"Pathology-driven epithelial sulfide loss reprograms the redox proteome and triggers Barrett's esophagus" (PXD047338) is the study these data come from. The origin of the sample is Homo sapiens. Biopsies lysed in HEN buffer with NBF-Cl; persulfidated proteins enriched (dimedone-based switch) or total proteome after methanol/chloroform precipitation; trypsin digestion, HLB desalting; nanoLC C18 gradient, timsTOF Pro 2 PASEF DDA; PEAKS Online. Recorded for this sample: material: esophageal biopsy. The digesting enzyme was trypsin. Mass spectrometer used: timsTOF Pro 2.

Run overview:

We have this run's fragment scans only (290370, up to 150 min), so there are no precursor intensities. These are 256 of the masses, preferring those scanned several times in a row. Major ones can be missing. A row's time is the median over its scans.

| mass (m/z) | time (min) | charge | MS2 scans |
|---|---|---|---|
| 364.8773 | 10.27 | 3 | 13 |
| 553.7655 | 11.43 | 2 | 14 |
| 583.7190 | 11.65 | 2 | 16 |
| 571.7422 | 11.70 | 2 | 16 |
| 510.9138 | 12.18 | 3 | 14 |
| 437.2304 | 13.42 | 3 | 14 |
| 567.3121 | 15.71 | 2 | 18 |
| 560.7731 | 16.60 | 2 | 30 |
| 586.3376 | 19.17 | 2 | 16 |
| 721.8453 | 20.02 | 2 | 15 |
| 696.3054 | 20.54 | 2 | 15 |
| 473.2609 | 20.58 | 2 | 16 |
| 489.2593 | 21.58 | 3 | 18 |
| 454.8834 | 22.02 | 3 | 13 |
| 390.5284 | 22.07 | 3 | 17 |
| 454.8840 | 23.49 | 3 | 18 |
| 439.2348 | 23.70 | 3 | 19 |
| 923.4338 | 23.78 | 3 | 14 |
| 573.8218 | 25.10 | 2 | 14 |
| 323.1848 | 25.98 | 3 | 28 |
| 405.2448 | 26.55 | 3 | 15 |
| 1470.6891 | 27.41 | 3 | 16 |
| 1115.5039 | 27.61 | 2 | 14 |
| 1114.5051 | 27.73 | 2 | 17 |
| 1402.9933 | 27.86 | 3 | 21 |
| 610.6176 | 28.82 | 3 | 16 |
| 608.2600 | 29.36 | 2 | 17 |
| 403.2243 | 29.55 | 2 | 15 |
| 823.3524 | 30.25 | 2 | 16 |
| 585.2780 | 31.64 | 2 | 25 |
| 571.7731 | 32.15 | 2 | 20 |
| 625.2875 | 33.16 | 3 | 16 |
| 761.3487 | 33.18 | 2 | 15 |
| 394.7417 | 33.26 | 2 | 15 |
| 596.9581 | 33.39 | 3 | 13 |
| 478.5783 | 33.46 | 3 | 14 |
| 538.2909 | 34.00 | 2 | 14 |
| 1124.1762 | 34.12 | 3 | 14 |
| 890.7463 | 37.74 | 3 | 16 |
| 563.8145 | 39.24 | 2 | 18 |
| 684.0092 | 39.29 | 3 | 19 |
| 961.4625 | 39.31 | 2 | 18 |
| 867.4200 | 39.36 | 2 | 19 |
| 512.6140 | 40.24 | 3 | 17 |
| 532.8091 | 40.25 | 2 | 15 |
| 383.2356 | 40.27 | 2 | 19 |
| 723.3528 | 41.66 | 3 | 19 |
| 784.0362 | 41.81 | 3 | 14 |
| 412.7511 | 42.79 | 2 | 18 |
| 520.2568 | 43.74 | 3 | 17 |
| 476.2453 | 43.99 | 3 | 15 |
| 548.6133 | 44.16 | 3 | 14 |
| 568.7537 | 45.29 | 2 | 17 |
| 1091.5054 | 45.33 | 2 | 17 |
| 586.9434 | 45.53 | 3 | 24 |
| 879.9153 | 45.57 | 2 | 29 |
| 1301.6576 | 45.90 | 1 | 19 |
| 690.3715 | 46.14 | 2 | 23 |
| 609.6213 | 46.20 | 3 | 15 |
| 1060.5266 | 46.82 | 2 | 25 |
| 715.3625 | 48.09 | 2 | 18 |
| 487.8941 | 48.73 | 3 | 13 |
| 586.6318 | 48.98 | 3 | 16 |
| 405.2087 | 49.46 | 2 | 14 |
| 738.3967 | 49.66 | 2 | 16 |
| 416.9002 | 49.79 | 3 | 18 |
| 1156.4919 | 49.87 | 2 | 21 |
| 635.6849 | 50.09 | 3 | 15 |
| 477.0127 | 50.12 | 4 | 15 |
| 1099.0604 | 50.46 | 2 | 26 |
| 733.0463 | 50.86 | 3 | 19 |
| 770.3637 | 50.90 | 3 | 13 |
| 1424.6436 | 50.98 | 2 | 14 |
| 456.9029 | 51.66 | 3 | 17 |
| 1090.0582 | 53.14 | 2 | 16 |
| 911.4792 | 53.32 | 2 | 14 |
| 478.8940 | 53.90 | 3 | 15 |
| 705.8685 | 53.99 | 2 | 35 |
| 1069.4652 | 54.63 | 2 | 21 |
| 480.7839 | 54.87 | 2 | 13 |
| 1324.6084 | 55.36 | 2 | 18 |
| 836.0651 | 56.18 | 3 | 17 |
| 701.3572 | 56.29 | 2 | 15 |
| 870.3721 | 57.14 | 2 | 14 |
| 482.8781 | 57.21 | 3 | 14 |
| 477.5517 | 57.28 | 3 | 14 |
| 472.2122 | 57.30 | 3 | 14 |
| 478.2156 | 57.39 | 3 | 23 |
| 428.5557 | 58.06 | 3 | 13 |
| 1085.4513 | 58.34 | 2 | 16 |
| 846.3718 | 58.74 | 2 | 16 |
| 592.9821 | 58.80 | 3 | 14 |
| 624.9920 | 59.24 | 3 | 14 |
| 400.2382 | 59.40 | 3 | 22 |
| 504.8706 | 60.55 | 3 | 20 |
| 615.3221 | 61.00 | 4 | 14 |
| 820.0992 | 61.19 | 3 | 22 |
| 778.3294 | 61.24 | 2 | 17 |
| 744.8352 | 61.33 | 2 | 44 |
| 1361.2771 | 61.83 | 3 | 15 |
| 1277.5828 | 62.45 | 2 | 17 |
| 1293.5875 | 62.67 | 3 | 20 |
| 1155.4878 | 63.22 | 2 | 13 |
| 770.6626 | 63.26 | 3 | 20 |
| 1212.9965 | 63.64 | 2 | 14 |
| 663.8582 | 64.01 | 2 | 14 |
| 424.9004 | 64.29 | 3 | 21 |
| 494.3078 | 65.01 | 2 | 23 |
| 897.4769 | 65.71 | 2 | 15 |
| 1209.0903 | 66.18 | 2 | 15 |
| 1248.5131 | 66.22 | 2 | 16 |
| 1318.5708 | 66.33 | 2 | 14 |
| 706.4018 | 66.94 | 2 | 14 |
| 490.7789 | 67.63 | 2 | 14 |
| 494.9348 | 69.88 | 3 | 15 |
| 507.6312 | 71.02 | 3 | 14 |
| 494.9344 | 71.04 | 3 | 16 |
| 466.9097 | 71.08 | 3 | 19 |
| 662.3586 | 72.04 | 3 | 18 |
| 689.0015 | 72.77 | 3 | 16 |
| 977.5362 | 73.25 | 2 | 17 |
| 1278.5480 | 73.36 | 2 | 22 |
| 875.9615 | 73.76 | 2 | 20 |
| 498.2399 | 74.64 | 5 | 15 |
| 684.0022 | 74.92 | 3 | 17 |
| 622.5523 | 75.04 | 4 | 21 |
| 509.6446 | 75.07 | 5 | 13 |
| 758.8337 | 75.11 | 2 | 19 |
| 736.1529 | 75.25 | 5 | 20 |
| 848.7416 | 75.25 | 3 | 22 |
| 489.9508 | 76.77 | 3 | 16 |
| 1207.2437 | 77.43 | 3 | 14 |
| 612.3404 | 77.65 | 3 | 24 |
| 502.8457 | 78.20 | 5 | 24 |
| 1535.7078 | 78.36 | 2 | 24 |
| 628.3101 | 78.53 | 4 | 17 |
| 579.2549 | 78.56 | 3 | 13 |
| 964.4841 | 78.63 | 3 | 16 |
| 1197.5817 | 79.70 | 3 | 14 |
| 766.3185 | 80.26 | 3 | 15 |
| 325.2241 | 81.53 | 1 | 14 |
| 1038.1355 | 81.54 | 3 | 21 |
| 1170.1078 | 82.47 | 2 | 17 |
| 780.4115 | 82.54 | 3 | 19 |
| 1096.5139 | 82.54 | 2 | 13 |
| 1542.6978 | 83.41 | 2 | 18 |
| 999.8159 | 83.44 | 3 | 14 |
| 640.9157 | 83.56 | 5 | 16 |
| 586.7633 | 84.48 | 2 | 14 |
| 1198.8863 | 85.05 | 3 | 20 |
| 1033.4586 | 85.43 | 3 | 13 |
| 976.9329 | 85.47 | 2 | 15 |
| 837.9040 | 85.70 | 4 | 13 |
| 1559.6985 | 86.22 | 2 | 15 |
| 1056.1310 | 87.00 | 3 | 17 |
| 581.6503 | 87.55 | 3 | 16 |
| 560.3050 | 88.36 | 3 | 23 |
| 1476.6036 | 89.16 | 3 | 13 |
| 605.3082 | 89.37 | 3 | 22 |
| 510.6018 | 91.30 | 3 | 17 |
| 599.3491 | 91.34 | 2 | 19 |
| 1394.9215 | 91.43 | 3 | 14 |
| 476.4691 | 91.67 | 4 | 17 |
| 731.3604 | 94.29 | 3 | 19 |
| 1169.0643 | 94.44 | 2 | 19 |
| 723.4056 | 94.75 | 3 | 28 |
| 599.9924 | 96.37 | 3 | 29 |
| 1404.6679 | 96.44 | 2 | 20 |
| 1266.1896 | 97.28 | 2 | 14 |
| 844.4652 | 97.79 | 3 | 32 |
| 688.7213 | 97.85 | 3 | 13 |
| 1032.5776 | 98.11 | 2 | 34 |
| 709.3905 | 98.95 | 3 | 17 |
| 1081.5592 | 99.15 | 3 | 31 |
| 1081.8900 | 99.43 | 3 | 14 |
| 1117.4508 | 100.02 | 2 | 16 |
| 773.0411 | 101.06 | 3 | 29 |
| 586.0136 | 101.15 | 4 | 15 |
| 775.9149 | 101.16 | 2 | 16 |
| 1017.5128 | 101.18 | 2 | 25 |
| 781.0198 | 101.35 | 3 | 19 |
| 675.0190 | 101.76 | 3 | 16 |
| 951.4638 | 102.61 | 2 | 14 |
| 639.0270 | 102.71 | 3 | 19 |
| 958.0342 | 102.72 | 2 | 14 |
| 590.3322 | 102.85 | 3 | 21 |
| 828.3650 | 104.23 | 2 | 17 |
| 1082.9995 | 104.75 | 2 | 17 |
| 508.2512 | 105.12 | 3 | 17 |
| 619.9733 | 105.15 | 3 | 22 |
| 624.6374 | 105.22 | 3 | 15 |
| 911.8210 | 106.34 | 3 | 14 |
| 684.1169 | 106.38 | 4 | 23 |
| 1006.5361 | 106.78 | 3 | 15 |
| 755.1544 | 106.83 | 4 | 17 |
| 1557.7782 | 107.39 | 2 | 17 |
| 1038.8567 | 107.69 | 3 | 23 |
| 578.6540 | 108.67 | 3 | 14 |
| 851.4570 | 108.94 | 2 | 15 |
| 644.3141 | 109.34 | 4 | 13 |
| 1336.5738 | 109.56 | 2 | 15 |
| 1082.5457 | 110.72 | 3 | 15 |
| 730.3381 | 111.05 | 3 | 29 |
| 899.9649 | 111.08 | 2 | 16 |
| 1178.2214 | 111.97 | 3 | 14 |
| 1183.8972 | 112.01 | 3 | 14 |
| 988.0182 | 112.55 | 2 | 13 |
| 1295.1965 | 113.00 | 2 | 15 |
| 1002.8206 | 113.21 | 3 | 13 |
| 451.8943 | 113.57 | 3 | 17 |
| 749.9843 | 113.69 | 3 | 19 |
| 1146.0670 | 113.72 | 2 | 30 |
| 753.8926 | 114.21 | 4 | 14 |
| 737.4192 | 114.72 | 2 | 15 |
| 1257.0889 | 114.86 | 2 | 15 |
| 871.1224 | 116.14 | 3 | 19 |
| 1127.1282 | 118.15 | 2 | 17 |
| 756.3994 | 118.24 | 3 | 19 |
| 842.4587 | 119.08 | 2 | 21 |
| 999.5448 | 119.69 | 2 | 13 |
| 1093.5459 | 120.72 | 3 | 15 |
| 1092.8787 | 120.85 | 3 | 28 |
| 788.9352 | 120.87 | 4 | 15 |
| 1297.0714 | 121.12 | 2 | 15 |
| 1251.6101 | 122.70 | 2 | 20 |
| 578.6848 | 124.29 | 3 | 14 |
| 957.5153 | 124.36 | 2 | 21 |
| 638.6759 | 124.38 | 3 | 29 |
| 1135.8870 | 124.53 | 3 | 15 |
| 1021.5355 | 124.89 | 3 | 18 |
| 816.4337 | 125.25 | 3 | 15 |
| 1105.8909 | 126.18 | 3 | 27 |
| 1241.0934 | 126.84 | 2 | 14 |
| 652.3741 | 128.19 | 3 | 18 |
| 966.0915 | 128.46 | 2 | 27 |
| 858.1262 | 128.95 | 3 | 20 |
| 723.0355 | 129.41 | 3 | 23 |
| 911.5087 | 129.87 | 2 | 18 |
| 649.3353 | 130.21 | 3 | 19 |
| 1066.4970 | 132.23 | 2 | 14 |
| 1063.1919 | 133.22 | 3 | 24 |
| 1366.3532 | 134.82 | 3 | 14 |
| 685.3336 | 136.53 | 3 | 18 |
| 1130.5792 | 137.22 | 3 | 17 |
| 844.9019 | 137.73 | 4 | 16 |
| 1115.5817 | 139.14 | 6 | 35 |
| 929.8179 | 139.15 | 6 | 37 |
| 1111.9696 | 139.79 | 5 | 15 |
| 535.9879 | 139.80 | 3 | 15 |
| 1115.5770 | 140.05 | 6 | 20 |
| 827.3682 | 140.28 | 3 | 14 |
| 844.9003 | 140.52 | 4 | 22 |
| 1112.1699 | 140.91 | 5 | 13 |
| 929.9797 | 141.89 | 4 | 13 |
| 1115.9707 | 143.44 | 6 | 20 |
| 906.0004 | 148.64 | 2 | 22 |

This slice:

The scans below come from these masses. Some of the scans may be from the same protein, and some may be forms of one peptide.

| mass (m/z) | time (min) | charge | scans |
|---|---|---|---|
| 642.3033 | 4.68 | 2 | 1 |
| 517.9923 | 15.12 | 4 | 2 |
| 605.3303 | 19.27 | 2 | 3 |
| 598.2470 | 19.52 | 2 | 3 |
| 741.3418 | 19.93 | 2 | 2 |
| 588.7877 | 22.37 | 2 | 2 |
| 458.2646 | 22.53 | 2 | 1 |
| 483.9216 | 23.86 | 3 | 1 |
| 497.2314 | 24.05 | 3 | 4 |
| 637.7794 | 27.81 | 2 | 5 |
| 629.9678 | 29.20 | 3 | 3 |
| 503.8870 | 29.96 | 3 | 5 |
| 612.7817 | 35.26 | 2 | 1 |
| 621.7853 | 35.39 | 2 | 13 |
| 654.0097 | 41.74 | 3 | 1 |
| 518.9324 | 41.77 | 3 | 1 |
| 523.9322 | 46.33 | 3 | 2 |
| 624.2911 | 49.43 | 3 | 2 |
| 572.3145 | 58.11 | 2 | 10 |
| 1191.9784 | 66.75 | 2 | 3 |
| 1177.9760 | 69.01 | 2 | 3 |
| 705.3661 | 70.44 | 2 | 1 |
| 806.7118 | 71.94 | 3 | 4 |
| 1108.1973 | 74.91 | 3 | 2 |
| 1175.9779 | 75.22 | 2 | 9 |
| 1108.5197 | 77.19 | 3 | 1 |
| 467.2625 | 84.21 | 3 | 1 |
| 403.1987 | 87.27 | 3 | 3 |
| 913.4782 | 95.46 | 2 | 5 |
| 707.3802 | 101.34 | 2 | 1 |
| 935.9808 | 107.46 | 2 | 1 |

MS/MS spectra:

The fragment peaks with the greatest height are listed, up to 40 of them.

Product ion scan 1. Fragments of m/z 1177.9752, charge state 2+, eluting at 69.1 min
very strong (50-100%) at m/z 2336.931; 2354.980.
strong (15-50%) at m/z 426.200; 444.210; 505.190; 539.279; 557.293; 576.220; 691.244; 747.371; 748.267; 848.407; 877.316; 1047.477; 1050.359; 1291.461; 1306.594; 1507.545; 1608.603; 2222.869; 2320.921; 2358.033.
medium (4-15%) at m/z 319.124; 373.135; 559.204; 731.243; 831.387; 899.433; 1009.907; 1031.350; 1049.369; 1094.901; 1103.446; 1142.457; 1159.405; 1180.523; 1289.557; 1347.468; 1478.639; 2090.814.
Best match: DNLTLW[Trp->Kynurenin]TSENQGDEGDAGEGEN, fairly confident, 90%
Marked peaks:
319.124 y3
373.135 int. EGDA
426.200 b4-18
444.210 b4
505.190 y5
539.279 b5-18
557.293 b5
559.204 y6-17
576.220 y6
691.244 y7
731.243 y8-17
747.371 b6
748.267 y8
831.387 b7-17
848.407 b7
877.316 y9
1031.350 y11-18
1047.477 b9-17
1049.369 y11
1159.405 y12-18
1289.557 b11-17
1291.461 y13
1306.594 b11
1478.639 b13
1507.545 y15
1608.603 y16
2222.869 b21

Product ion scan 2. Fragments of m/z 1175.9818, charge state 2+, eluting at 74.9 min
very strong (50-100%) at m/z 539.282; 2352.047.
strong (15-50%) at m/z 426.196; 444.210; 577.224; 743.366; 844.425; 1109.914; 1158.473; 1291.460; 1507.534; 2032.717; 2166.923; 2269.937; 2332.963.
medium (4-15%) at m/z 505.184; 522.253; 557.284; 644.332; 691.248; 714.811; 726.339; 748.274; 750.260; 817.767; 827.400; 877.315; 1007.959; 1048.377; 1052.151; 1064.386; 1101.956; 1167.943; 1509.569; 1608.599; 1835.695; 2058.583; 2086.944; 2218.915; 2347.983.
Compared with scan 1, the neutral mass is about 3.99 Da lighter. Recurring here: that scan's b5, y5, y7, y8, y9, y13, y15 and y16. Moved by the same mass: scan 1's b7 to 844.425, b21 to 2218.915.
Best match: DNLTLWTSENQGDEGDAGEGEN, fairly confident, 90%
Marked peaks:
426.196 b4-18
444.210 b4
505.184 y5
539.282 b5-18
557.284 b5
691.248 y7
726.339 b6-17
743.366 b6
748.274 y8
827.400 b7-17
844.425 b7
877.315 y9
1291.460 y13
1507.534 y15
1608.599 y16
2218.915 b21

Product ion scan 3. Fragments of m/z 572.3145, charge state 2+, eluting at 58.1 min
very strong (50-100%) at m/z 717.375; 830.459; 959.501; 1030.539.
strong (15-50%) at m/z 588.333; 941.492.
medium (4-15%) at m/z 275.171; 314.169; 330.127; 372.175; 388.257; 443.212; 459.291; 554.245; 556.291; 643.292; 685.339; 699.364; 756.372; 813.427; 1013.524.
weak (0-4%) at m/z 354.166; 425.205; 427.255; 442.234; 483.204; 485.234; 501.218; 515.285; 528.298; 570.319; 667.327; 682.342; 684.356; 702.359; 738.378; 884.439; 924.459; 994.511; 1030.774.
Best match: LAELEEALQK, confident, 99%
Marked peaks:
275.171 y2
314.169 b3
330.127 int. EEA
354.166 int. ELE-18
372.175 int. ELE
388.257 y3
427.255 b4
443.212 int. AELE
459.291 y4
501.218 int. ELEE
528.298 a5
556.291 b5
570.319 y5-18
588.333 y5
667.327 b6-18
685.339 b6
699.364 y6-18
717.375 y6
756.372 b7
813.427 y7-17
830.459 y7
941.492 y8-18
959.501 y8
1030.539 y9

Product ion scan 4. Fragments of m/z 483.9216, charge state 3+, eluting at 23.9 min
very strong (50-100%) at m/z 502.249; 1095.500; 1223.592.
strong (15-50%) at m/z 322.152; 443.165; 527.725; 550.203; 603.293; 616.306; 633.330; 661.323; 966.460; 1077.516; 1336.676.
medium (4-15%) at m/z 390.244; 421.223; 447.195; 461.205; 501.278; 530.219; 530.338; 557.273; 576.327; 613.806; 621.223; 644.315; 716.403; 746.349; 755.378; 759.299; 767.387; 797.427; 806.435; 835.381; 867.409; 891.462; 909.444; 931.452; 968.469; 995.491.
Best match: LLKEGFENESKR, fairly confident, 90%
Marked peaks:
390.244 y3
501.278 y4-18
603.293 y10-18^2+
616.306 y5-17
633.330 y5
909.444 y7
966.460 y8
1095.500 y9
1223.592 y10
1336.676 y11

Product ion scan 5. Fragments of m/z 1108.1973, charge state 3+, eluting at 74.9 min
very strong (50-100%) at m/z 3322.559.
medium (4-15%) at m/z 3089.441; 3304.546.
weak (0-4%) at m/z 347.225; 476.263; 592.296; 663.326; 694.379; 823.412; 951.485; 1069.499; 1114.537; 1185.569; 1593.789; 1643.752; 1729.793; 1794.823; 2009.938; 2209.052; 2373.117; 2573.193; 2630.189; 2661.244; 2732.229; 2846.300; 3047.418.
Best match: YLSEVASGDNKQTTVSNSQQAYQEAFEISK, fairly confident, 90%
Marked peaks:
347.225 y3
476.263 y4
592.296 b5
663.326 b6
694.379 y6
823.412 y7
951.485 y8
1069.499 b20^2+
1114.537 y9
1185.569 y10
1593.789 b15
1729.793 y15
1794.823 b17
2009.938 b19
2209.052 b21
2573.193 y23
3089.441 b28
3322.559 precursor

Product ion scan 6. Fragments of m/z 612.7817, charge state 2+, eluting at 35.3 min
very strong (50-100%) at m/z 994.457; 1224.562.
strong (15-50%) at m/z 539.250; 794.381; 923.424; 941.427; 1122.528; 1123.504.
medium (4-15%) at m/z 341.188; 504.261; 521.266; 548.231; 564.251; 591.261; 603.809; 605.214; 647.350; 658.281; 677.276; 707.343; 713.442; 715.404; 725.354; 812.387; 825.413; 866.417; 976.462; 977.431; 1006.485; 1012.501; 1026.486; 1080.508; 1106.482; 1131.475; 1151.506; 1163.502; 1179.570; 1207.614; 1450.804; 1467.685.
Best match: no confident match

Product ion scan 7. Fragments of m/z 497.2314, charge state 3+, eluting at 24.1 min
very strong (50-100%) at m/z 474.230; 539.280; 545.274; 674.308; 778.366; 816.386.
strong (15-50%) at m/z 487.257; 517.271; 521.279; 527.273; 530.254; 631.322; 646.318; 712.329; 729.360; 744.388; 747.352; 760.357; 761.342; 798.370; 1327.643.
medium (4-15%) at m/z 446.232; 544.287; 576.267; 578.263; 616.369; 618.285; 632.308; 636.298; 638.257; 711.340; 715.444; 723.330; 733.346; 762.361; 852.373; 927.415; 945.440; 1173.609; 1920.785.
Best match: SRTEAESW[Trp->Kynurenin]YQTK, tentative, 40%
Marked peaks:
446.232 a4
474.230 b4
517.271 a5
521.279 y4-18
539.280 y4
545.274 b5
646.318 a6
674.308 b6
711.340 y5-18
712.329 y5-17
729.360 y5
733.346 a7
761.342 b7
798.370 y6-18
816.386 y6
927.415 y7-18
945.440 y7

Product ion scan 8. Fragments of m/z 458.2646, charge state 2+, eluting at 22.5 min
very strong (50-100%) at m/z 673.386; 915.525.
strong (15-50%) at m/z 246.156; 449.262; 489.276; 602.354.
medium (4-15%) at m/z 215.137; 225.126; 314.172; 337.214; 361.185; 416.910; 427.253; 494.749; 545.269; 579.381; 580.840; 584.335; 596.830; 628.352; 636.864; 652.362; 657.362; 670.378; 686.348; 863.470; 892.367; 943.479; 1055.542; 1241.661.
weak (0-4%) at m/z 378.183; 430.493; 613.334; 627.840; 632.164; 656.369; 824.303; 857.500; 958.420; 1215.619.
Best match: ELALKDAR, confident, 99%
Marked peaks:
215.137 a2
225.126 b2-18
246.156 y2
314.172 b3
361.185 y3
427.253 b4
449.262 precursor-18^2+
489.276 y4
602.354 y5
652.362 b6-18
656.369 y6-17
670.378 b6
673.386 y6
915.525 precursor

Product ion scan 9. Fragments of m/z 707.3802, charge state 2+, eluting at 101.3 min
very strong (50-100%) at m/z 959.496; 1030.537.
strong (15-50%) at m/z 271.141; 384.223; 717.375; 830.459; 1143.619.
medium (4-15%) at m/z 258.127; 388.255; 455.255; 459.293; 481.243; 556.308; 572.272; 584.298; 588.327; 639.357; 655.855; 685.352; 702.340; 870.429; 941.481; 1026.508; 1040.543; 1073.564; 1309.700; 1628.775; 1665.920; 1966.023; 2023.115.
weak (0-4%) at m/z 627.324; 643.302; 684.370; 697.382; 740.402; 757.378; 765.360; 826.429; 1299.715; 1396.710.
Against scan 3, the neutral mass is about 270.13 Da heavier. Recurring here: scan 3's y3, y4, y5, y6, y7, y8 and y9. Shifted by that mass: that scan's b3 to 584.298 (b5 here), b4 to 697.382 (b6 here), b5 to 826.429 (b7 here), b7 to 1026.508 (b9 here).
Best match: NK[Formyl]LAELEEALQK, fairly confident, 90%
Marked peaks:
271.141 b2
384.223 b3
388.255 y3
455.255 b4
459.293 y4
556.308 a5
584.298 b5
588.327 y5
697.382 b6
717.375 y6
826.429 b7
830.459 y7
941.481 y8-18
959.496 y8
1026.508 b9
1030.537 y9
1143.619 y10
1299.715 y11

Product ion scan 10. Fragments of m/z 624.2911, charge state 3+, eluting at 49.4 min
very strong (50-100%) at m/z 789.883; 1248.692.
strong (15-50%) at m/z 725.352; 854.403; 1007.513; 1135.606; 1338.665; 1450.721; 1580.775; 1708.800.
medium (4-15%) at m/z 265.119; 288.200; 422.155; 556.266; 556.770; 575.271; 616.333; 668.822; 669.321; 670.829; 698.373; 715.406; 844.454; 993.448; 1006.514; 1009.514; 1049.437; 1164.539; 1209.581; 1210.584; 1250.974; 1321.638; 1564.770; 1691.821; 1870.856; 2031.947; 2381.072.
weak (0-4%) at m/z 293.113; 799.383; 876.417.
Best match: YEELQQ[Ammonia-loss]TAGRHGDDLR, doubtful, 20%; YEELQ[Ammonia-loss]QTAGRHGDDLR, doubtful, 20%
Localization is not certain.
Marked peaks (first sequence):
265.119 a2
288.200 y2
293.113 b2
422.155 b3
575.271 y5
668.822 y12^2+
725.352 y13^2+
789.883 y14^2+
854.403 y15^2+
1870.856 precursor

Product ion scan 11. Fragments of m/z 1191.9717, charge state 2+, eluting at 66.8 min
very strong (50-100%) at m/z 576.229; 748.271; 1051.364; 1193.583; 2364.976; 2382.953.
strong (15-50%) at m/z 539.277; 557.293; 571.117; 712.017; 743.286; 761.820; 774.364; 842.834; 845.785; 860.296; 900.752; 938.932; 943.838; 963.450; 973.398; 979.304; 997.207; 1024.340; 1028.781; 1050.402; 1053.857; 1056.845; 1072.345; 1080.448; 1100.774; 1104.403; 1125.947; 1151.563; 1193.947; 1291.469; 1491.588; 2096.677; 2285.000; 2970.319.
Best match: DNLTLW[Dioxidation]TSENQGDEGDAGEGEN, tentative, 40%
Marked peaks:
539.277 b5-18
557.293 b5
576.229 y6
748.271 y8
860.296 y9-17
963.450 b8
1291.469 y13
2382.953 precursor

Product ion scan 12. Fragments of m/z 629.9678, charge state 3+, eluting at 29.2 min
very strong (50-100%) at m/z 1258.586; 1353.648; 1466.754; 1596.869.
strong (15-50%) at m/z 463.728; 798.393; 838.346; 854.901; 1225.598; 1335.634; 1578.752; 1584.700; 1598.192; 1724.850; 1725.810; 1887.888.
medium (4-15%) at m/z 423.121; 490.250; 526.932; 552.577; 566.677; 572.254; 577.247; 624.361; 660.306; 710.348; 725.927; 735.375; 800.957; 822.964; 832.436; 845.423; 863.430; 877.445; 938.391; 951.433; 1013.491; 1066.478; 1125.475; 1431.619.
Best match: YEELQQTAGRHGDDLR, fairly confident, 90%
Marked peaks:
798.393 y14^2+
1225.598 y11
1335.634 y12-18
1353.648 y12
1466.754 y13
1578.752 y14-17
1724.850 y15
1887.888 precursor

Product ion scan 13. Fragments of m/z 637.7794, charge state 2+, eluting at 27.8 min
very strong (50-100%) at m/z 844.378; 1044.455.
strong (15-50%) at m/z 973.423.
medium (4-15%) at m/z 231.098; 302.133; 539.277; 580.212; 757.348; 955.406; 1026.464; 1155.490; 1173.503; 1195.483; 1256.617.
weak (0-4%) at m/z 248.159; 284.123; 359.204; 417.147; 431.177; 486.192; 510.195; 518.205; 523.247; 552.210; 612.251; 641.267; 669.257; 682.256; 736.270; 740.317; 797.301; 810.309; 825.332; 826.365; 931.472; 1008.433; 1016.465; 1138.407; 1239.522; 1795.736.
Best match: TEAESW[Dioxidation]YQTK, fairly confident, 90%
Marked peaks:
231.098 b2
248.159 y2
284.123 b3-18
302.133 b3
431.177 b4
510.195 int. W[Dioxidation]YQ
518.205 b5
539.277 y4
736.270 b6
740.317 y5-17
757.348 y5
826.365 y6-18
844.378 y6
955.406 y7-18
973.423 y7
1044.455 y8
1155.490 y9-18
1173.503 y9

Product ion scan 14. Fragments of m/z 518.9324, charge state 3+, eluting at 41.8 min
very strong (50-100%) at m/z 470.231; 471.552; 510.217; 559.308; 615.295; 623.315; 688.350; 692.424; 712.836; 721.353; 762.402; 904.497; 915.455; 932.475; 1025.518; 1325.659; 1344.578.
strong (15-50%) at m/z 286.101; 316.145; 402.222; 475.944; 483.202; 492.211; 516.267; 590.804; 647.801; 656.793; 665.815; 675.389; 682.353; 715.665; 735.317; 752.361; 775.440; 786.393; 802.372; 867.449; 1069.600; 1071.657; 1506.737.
Best match: LLREYQELM[Oxidation]N[Deamidated]TK, leaning, 65%
Marked peaks:
402.222 b6^2+
492.211 y4-18
510.217 y4
559.308 y5-64
623.315 y5
675.389 b5
688.350 y6-64
712.836 y11-17^2+
721.353 y11^2+
735.317 y6-17
752.361 y6
915.455 b7-17
932.475 b7

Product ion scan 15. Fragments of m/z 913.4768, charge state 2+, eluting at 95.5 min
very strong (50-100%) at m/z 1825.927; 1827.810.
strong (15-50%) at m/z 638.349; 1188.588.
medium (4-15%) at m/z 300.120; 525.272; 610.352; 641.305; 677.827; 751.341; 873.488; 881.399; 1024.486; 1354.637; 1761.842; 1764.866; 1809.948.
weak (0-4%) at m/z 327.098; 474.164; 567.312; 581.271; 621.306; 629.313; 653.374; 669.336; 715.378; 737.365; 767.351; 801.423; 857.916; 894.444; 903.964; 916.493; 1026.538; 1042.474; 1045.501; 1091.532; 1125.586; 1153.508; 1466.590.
Best match: APEINLPGPM[Oxidation]SLIDNTK, tentative, 60%
Marked peaks:
525.272 b5
610.352 a6
638.349 b6
1091.532 y10
1188.588 y11
1825.927 precursor

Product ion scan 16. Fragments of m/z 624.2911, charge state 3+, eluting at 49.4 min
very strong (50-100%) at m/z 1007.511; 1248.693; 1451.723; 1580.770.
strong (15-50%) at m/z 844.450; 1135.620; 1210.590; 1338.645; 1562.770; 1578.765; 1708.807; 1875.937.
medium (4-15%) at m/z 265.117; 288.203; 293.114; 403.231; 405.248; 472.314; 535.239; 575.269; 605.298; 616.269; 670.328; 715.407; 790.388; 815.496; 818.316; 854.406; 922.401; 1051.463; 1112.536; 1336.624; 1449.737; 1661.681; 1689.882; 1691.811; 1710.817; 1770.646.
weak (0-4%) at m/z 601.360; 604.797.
Best match: YEELQQ[Ammonia-loss]TAGRHGDDLR, doubtful, 25%; YEELQ[Ammonia-loss]QTAGRHGDDLR, doubtful, 10%
Localization is not certain.
Marked peaks (first sequence):
265.117 a2
288.203 y2
293.114 b2
403.231 y3
535.239 b4
604.797 y11^2+
854.406 y15^2+
1336.624 y12
1449.737 y13
1578.765 y14

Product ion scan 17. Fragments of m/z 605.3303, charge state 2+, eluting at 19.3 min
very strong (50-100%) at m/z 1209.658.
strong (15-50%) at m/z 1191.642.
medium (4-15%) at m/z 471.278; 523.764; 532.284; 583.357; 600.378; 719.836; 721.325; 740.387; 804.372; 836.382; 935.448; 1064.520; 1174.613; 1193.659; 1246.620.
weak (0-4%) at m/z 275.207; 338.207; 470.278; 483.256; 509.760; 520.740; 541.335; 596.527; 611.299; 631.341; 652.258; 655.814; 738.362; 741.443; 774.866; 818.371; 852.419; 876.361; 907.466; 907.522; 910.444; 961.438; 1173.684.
Best match: LRAEIDNVKK, carrying an aluminium ion in place of three protons (+23.958 Da) at an undetermined site, fairly confident, 90%
Marked peaks:
275.207 y2
470.278 b4
523.764 b9-17^2+
532.284 b9^2+
583.357 b5
740.387 y6
818.371 b7-18
836.382 b7
852.419 y7-17
935.448 b8
1209.658 precursor

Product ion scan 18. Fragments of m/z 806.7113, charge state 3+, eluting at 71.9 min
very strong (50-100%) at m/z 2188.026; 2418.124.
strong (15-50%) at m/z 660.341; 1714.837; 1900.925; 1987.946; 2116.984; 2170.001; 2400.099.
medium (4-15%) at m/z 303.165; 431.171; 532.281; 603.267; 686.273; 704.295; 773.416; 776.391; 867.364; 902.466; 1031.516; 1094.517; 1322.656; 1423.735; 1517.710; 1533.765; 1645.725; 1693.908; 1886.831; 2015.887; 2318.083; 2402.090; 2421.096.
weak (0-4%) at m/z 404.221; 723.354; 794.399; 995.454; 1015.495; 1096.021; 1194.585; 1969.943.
Against scan 13, the neutral mass is about 1143.57 Da heavier. Shared peaks include that scan's b4. Moved by the same mass: that scan's y5 to 1900.925 (y15 here), y6 to 1987.946 (y16 here), y7 to 2116.984 (y17 here), y8 to 2188.026 (y18 here).
Best match: TEAESWYQTKYEELQQTAGR, confident, 99%
Marked peaks:
404.221 y4
431.171 b4
532.281 y5
660.341 y6
686.273 b6-18
704.295 b6
773.416 y7
776.391 y13^2+
867.364 b7
902.466 y8
1031.516 y9
1094.517 y18^2+
1194.585 y10
1322.656 y11
1423.735 y12
1533.765 y13-18
1645.725 b13
1714.837 y14
1886.831 b15
1900.925 y15
1969.943 y16-18
1987.946 y16
2116.984 y17
2170.001 b18-17
2188.026 y18
2418.124 precursor

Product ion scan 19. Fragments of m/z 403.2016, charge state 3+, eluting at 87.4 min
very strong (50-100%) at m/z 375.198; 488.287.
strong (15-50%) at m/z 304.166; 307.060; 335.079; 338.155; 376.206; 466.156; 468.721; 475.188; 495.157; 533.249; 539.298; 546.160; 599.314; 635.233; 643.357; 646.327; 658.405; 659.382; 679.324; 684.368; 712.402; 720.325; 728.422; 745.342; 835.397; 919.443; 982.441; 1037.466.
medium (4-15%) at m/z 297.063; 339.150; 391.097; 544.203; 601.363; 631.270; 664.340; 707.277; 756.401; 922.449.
Best match: TFEDNLIEAR, fairly confident, 90%
Marked peaks:
375.198 y3
475.188 b4-18
488.287 y4
601.363 y5
720.325 b6

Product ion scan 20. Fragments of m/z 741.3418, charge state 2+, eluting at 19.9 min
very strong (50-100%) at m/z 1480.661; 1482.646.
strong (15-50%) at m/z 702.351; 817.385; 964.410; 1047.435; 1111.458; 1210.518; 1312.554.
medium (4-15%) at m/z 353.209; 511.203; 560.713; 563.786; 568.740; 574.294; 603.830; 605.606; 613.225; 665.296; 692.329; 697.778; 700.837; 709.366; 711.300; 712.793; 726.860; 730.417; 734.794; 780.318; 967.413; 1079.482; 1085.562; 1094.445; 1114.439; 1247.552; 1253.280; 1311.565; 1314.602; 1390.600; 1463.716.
Best match: AVTVM[Oxidation]M[Oxidation]DPNSTQR, confident, 99%
Marked peaks:
665.296 b6
702.351 y6
780.318 b7
817.385 y7
964.410 y8
1094.445 y9-17
1111.458 y9
1210.518 y10
1311.565 y11

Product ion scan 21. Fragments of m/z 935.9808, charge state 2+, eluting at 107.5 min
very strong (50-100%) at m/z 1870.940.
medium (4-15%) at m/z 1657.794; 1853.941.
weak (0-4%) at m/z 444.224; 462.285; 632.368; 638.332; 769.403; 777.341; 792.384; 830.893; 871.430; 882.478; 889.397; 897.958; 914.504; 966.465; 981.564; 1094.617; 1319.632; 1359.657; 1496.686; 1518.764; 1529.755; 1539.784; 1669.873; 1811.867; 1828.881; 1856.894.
Best match: SIDQFAN[Deamidated]LVLHQTVER, tentative, 40%; SIDQFANLVLHQTVER isolated at M+1, doubtful, 20%; SIDQ[Deamidated]FANLVLHQTVER, doubtful, 15%
Marked peaks (first sequence):
769.403 y6
777.341 b7
882.478 y7
981.564 y8
1094.617 y9

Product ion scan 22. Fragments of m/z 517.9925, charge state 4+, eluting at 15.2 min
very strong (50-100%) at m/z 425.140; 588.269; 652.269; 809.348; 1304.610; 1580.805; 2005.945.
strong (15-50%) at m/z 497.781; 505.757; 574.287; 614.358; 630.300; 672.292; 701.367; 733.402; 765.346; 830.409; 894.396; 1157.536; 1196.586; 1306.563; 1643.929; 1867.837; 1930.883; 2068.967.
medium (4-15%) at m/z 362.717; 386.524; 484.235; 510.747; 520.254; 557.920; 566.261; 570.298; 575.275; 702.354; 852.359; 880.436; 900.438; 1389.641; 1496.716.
Best match: HGDDLRN[Deamidated]TKHEISEM[Oxidation]NR, fairly confident, 85%
Marked peaks:
425.140 b4
510.747 b9-18^2+
588.269 y5-64
652.269 y5
765.346 y6
809.348 b7
880.436 y14^2+
894.396 y7
1157.536 b10-18
1304.610 b11
1580.805 y13-64

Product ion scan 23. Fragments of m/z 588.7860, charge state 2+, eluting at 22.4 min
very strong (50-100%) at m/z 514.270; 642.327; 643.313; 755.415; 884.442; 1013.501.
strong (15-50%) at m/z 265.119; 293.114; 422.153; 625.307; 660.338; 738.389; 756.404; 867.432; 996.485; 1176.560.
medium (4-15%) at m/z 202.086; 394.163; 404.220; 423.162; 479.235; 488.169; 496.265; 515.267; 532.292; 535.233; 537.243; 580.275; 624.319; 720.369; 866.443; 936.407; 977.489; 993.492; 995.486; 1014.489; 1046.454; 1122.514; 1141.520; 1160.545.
Best match: no confident match

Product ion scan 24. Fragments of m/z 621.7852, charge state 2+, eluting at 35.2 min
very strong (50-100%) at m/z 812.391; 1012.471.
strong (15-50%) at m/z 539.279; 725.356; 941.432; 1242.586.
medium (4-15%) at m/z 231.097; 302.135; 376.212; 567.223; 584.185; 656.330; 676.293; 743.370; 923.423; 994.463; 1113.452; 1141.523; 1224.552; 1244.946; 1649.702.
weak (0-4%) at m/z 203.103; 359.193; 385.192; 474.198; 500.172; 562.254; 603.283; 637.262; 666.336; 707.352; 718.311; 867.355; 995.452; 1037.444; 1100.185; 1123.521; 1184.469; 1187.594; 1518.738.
Against scan 13, this peptide measures about 31.99 Da lighter. Shared peaks include scan 13's b2, b3 and y4. Moved by the same mass: scan 13's y5 to 725.356, y6 to 812.391, y7 to 941.432, y8 to 1012.471, y9 to 1141.523.
Best match: TEAESWYQTK, confident, 99%
Marked peaks:
203.103 a2
231.097 b2
302.135 b3
359.193 y3-17
376.212 y3
474.198 int. AESW
539.279 y4
562.254 y9-18^2+
707.352 y5-18
725.356 y5
812.391 y6
867.355 b7
923.423 y7-18
941.432 y7
994.463 y8-18
995.452 y8-17
1012.471 y8
1123.521 y9-18
1141.523 y9

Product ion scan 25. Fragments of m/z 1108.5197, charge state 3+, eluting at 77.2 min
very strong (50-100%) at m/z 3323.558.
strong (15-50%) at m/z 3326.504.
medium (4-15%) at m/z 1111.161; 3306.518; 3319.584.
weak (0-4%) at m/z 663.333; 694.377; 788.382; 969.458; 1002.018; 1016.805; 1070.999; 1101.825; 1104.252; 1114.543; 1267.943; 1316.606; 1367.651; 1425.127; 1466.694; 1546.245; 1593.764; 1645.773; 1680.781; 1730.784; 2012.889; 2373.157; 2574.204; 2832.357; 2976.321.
Best match: YLSEVASGDNKQTTVSN[Deamidated]SQQAYQEAFEISK, doubtful, 35%; YLSEVASGDNKQTTVSNSQQ[Deamidated]AYQEAFEISK, doubtful, 10%; YLSEVASGDNKQTTVSNSQ[Deamidated]QAYQEAFEISK, doubtful, 10%
Localization is not certain.
Marked peaks (first sequence):
663.333 b6
694.377 y6
788.382 b15-18^2+
1114.543 y9
1593.764 b15
1680.781 b16
1730.784 y15
2574.204 y23
3323.558 precursor

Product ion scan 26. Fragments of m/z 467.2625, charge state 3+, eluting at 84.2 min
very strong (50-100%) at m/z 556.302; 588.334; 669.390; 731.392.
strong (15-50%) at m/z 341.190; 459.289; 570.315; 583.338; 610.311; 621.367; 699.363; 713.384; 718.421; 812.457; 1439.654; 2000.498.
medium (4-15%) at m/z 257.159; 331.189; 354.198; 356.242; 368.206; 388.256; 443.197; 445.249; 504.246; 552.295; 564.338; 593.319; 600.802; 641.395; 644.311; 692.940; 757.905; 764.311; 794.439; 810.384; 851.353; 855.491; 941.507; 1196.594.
Best match: NKLAELE[Methyl]EALQK, tentative, 40%
Marked peaks:
257.159 y2-18
388.256 y3
459.289 y4
556.302 b5
570.315 y5-18
588.334 y5
641.395 a6
669.390 b6
713.384 y6-18
731.392 y6
794.439 b7-18
812.457 b7
941.507 b8

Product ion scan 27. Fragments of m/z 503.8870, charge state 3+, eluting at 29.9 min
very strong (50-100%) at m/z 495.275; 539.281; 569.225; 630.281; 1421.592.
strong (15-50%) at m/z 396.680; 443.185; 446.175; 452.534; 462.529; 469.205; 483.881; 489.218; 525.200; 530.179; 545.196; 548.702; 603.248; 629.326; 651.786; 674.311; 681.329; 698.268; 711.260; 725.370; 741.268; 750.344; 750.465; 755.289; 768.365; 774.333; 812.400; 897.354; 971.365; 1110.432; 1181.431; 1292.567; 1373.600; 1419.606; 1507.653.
Best match: SRTEAESWYQTK with an aluminium ion in place of three protons (+23.958 Da); the site is not settled, tentative, 40%
Marked peaks:
539.281 y4
569.225 b5
698.268 b6
725.370 y5
812.400 y6
971.365 b8

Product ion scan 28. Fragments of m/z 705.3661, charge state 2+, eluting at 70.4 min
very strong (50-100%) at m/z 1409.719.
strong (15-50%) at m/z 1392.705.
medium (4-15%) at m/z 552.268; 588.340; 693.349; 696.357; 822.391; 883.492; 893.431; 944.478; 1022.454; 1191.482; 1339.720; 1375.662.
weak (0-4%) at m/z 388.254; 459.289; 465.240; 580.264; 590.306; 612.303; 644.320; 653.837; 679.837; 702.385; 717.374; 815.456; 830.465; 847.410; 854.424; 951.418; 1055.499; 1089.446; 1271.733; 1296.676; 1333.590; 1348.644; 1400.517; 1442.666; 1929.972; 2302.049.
Best match: NKLAELEEALQK + an aluminium ion in place of three protons (+23.958 Da) (site open), tentative, 40%
Marked peaks:
388.254 y3
459.289 y4
552.268 a5
580.264 b5
588.340 y5
693.349 b6
696.357 precursor-18^2+
717.374 y6
822.391 b7
830.465 y7
951.418 b8
1022.454 b9
1409.719 precursor

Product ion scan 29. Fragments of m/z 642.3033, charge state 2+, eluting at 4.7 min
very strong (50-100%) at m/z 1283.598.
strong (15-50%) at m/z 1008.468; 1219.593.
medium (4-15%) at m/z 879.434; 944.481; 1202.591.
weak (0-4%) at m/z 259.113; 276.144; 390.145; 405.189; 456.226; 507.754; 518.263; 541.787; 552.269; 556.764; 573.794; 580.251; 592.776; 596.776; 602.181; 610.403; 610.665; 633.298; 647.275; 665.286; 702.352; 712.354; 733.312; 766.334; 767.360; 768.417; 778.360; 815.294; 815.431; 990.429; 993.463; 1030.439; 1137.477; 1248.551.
Best match: W[Trp->Kynurenin]VDLTM[Oxidation]DDIR, tentative, 40%
Marked peaks:
518.263 b4
633.298 precursor-18^2+
647.275 y5-18
665.286 y5
766.334 b6
815.431 y7-64
879.434 y7
1283.598 precursor

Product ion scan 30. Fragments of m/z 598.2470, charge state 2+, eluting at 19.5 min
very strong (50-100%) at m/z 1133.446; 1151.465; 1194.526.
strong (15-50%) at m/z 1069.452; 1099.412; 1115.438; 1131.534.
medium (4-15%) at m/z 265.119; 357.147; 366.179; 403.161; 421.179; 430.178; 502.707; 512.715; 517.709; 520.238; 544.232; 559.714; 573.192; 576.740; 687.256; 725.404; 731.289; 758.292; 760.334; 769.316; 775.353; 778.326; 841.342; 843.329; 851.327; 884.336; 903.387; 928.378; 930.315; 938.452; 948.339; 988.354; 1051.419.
Best match: EYQELM[Oxidation]NTK and an aluminium ion in place of three protons (+23.958 Da), position not fixed by the fragments, tentative, 40%
Marked peaks:
265.119 a2
403.161 b3-18
421.179 b3
687.256 b5
758.292 y6-17
884.336 b7-64
903.387 y7
930.315 b7-18
948.339 b7

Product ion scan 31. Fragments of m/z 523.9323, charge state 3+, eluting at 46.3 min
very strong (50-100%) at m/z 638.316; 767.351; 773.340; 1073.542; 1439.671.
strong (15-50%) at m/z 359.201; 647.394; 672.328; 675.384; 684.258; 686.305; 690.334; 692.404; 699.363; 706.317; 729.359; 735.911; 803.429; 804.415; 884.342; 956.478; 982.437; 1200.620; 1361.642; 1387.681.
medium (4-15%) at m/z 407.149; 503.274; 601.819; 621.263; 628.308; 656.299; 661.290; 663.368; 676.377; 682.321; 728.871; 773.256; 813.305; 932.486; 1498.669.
Best match: LLREYQELM[Dioxidation]NTK, tentative, 40%
Marked peaks:
638.316 y5
672.328 y10^2+
675.384 b5
728.871 y11^2+
767.351 y6
803.429 b6
932.486 b7
1439.671 y11-17

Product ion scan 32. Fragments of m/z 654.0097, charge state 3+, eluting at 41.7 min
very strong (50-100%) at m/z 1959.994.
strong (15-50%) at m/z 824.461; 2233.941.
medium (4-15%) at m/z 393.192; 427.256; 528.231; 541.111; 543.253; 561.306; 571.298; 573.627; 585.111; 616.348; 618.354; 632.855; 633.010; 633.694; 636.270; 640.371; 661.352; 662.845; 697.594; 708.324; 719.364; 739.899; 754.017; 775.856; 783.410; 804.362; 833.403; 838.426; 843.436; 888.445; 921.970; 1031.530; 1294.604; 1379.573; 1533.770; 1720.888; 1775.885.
Compared with scan 3, this peptide measures about 816.39 Da heavier. Recurring here: scan 3's b4. Shifted by that mass: that scan's y6 to 1533.770 (y13 here), y8 to 1775.885 (y15 here).
Best match: LAELEEALQKAKQDM[Oxidation]AR, fairly confident, 90%
Marked peaks:
393.192 y3
427.256 b4
636.270 y5
888.445 y15^2+
1533.770 y13
1775.885 y15

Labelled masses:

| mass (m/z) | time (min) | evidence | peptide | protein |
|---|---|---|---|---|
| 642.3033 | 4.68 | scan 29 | W[Trp->Kynurenin]VDLTM[Oxidation]DDIR (only a guess) | PITPNA, if the peptide is right |
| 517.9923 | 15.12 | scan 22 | HGDDLRN[Deamidated]TKHEISEM[Oxidation]NR | KRT5 (or a close relative), a contaminant |
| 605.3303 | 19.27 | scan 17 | LRAEIDNVKK, carrying an aluminium ion in place of three protons (+23.958 Da) at an undetermined site | KRT5 (or a close relative), a contaminant |
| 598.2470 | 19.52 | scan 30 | EYQELM[Oxidation]NTK and an aluminium ion in place of three protons (+23.958 Da), position not fixed by the fragments (only a guess) | KRT5 (or a close relative), a contaminant, if the peptide is right |
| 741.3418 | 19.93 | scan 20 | AVTVM[Oxidation]M[Oxidation]DPNSTQR | XPO5 |
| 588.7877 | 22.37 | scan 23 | not assigned | - |
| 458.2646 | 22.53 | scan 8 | ELALKDAR | KRT5 (or a close relative), a contaminant |
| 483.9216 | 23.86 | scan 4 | LLKEGFENESKR | GBP2 |
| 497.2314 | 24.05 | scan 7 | SRTEAESW[Trp->Kynurenin]YQTK (only a guess) | KRT5 (or a close relative), a contaminant, if the peptide is right |
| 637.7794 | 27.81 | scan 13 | TEAESW[Dioxidation]YQTK | KRT5 (or a close relative), a contaminant |
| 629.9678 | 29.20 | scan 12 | YEELQQTAGRHGDDLR | KRT5 (or a close relative), a contaminant |
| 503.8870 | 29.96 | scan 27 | SRTEAESWYQTK + an aluminium ion in place of three protons (+23.958 Da) (site open) (only a guess) | KRT5 (or a close relative), a contaminant, if the peptide is right |
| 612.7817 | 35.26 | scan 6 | not assigned | - |
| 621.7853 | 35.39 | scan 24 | TEAESWYQTK | KRT5 (or a close relative), a contaminant |
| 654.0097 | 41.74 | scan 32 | LAELEEALQKAKQDM[Oxidation]AR | KRT5 (or a close relative), a contaminant |
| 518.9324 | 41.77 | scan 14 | LLREYQELM[Oxidation]N[Deamidated]TK (uncertain) | KRT5 (or a close relative), a contaminant, if the peptide is right |
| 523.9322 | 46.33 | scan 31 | LLREYQELM[Dioxidation]NTK (only a guess) | KRT5 (or a close relative), a contaminant, if the peptide is right |
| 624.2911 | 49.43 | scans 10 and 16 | YEELQQ[Ammonia-loss]TAGRHGDDLR (only a guess) | KRT5 (or a close relative), a contaminant, if the peptide is right |
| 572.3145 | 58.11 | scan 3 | LAELEEALQK | KRT5 (or a close relative), a contaminant |
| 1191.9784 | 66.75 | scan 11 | DNLTLW[Dioxidation]TSENQGDEGDAGEGEN (only a guess) | YWHAB, if the peptide is right |
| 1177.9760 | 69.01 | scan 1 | DNLTLW[Trp->Kynurenin]TSENQGDEGDAGEGEN | YWHAB |
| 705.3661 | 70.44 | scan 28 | NKLAELEEALQK plus an aluminium ion in place of three protons (+23.958 Da), site not determined (only a guess) | KRT5 (or a close relative), a contaminant, if the peptide is right |
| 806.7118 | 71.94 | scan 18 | TEAESWYQTKYEELQQTAGR | KRT5 (or a close relative), a contaminant |
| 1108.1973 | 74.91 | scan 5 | YLSEVASGDNKQTTVSNSQQAYQEAFEISK | YWHAB |
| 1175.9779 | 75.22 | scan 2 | DNLTLWTSENQGDEGDAGEGEN | YWHAB |
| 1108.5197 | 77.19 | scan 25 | YLSEVASGDNKQTTVSN[Deamidated]SQQAYQEAFEISK (only a guess) | YWHAB, if the peptide is right |
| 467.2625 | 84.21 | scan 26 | NKLAELE[Methyl]EALQK (only a guess) | KRT5 (or a close relative), a contaminant, if the peptide is right |
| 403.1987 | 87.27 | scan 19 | TFEDNLIEAR | CNTLN |
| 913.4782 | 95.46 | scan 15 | APEINLPGPM[Oxidation]SLIDNTK (uncertain) | GBP2, if the peptide is right |
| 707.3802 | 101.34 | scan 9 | NK[Formyl]LAELEEALQK | KRT5 (or a close relative), a contaminant |
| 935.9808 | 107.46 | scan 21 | SIDQFAN[Deamidated]LVLHQTVER (only a guess) | LSM1, if the peptide is right |

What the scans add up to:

- Scans 1, 2 and 5: 2 peptides of 14-3-3 protein beta/alpha (YWHAB, P31946). These scans cover residues 130-159 and 225-246 of its 246 residues. Scans 11 and 25 may belong here too.
- Scans 3, 8, 9, 12, 13, 17, 18, 22, 24 and 32: 9 peptides of Keratin, type II cytoskeletal 5 (KRT5, P13647), a common contaminant. These scans cover residues 355-391, 396-405 and 422-448 of its 590 residues. 1 of the peptides could also come from a close relative. Scans 7, 10, 14, 16, 26, 27, 28, 30 and 31 may belong here too.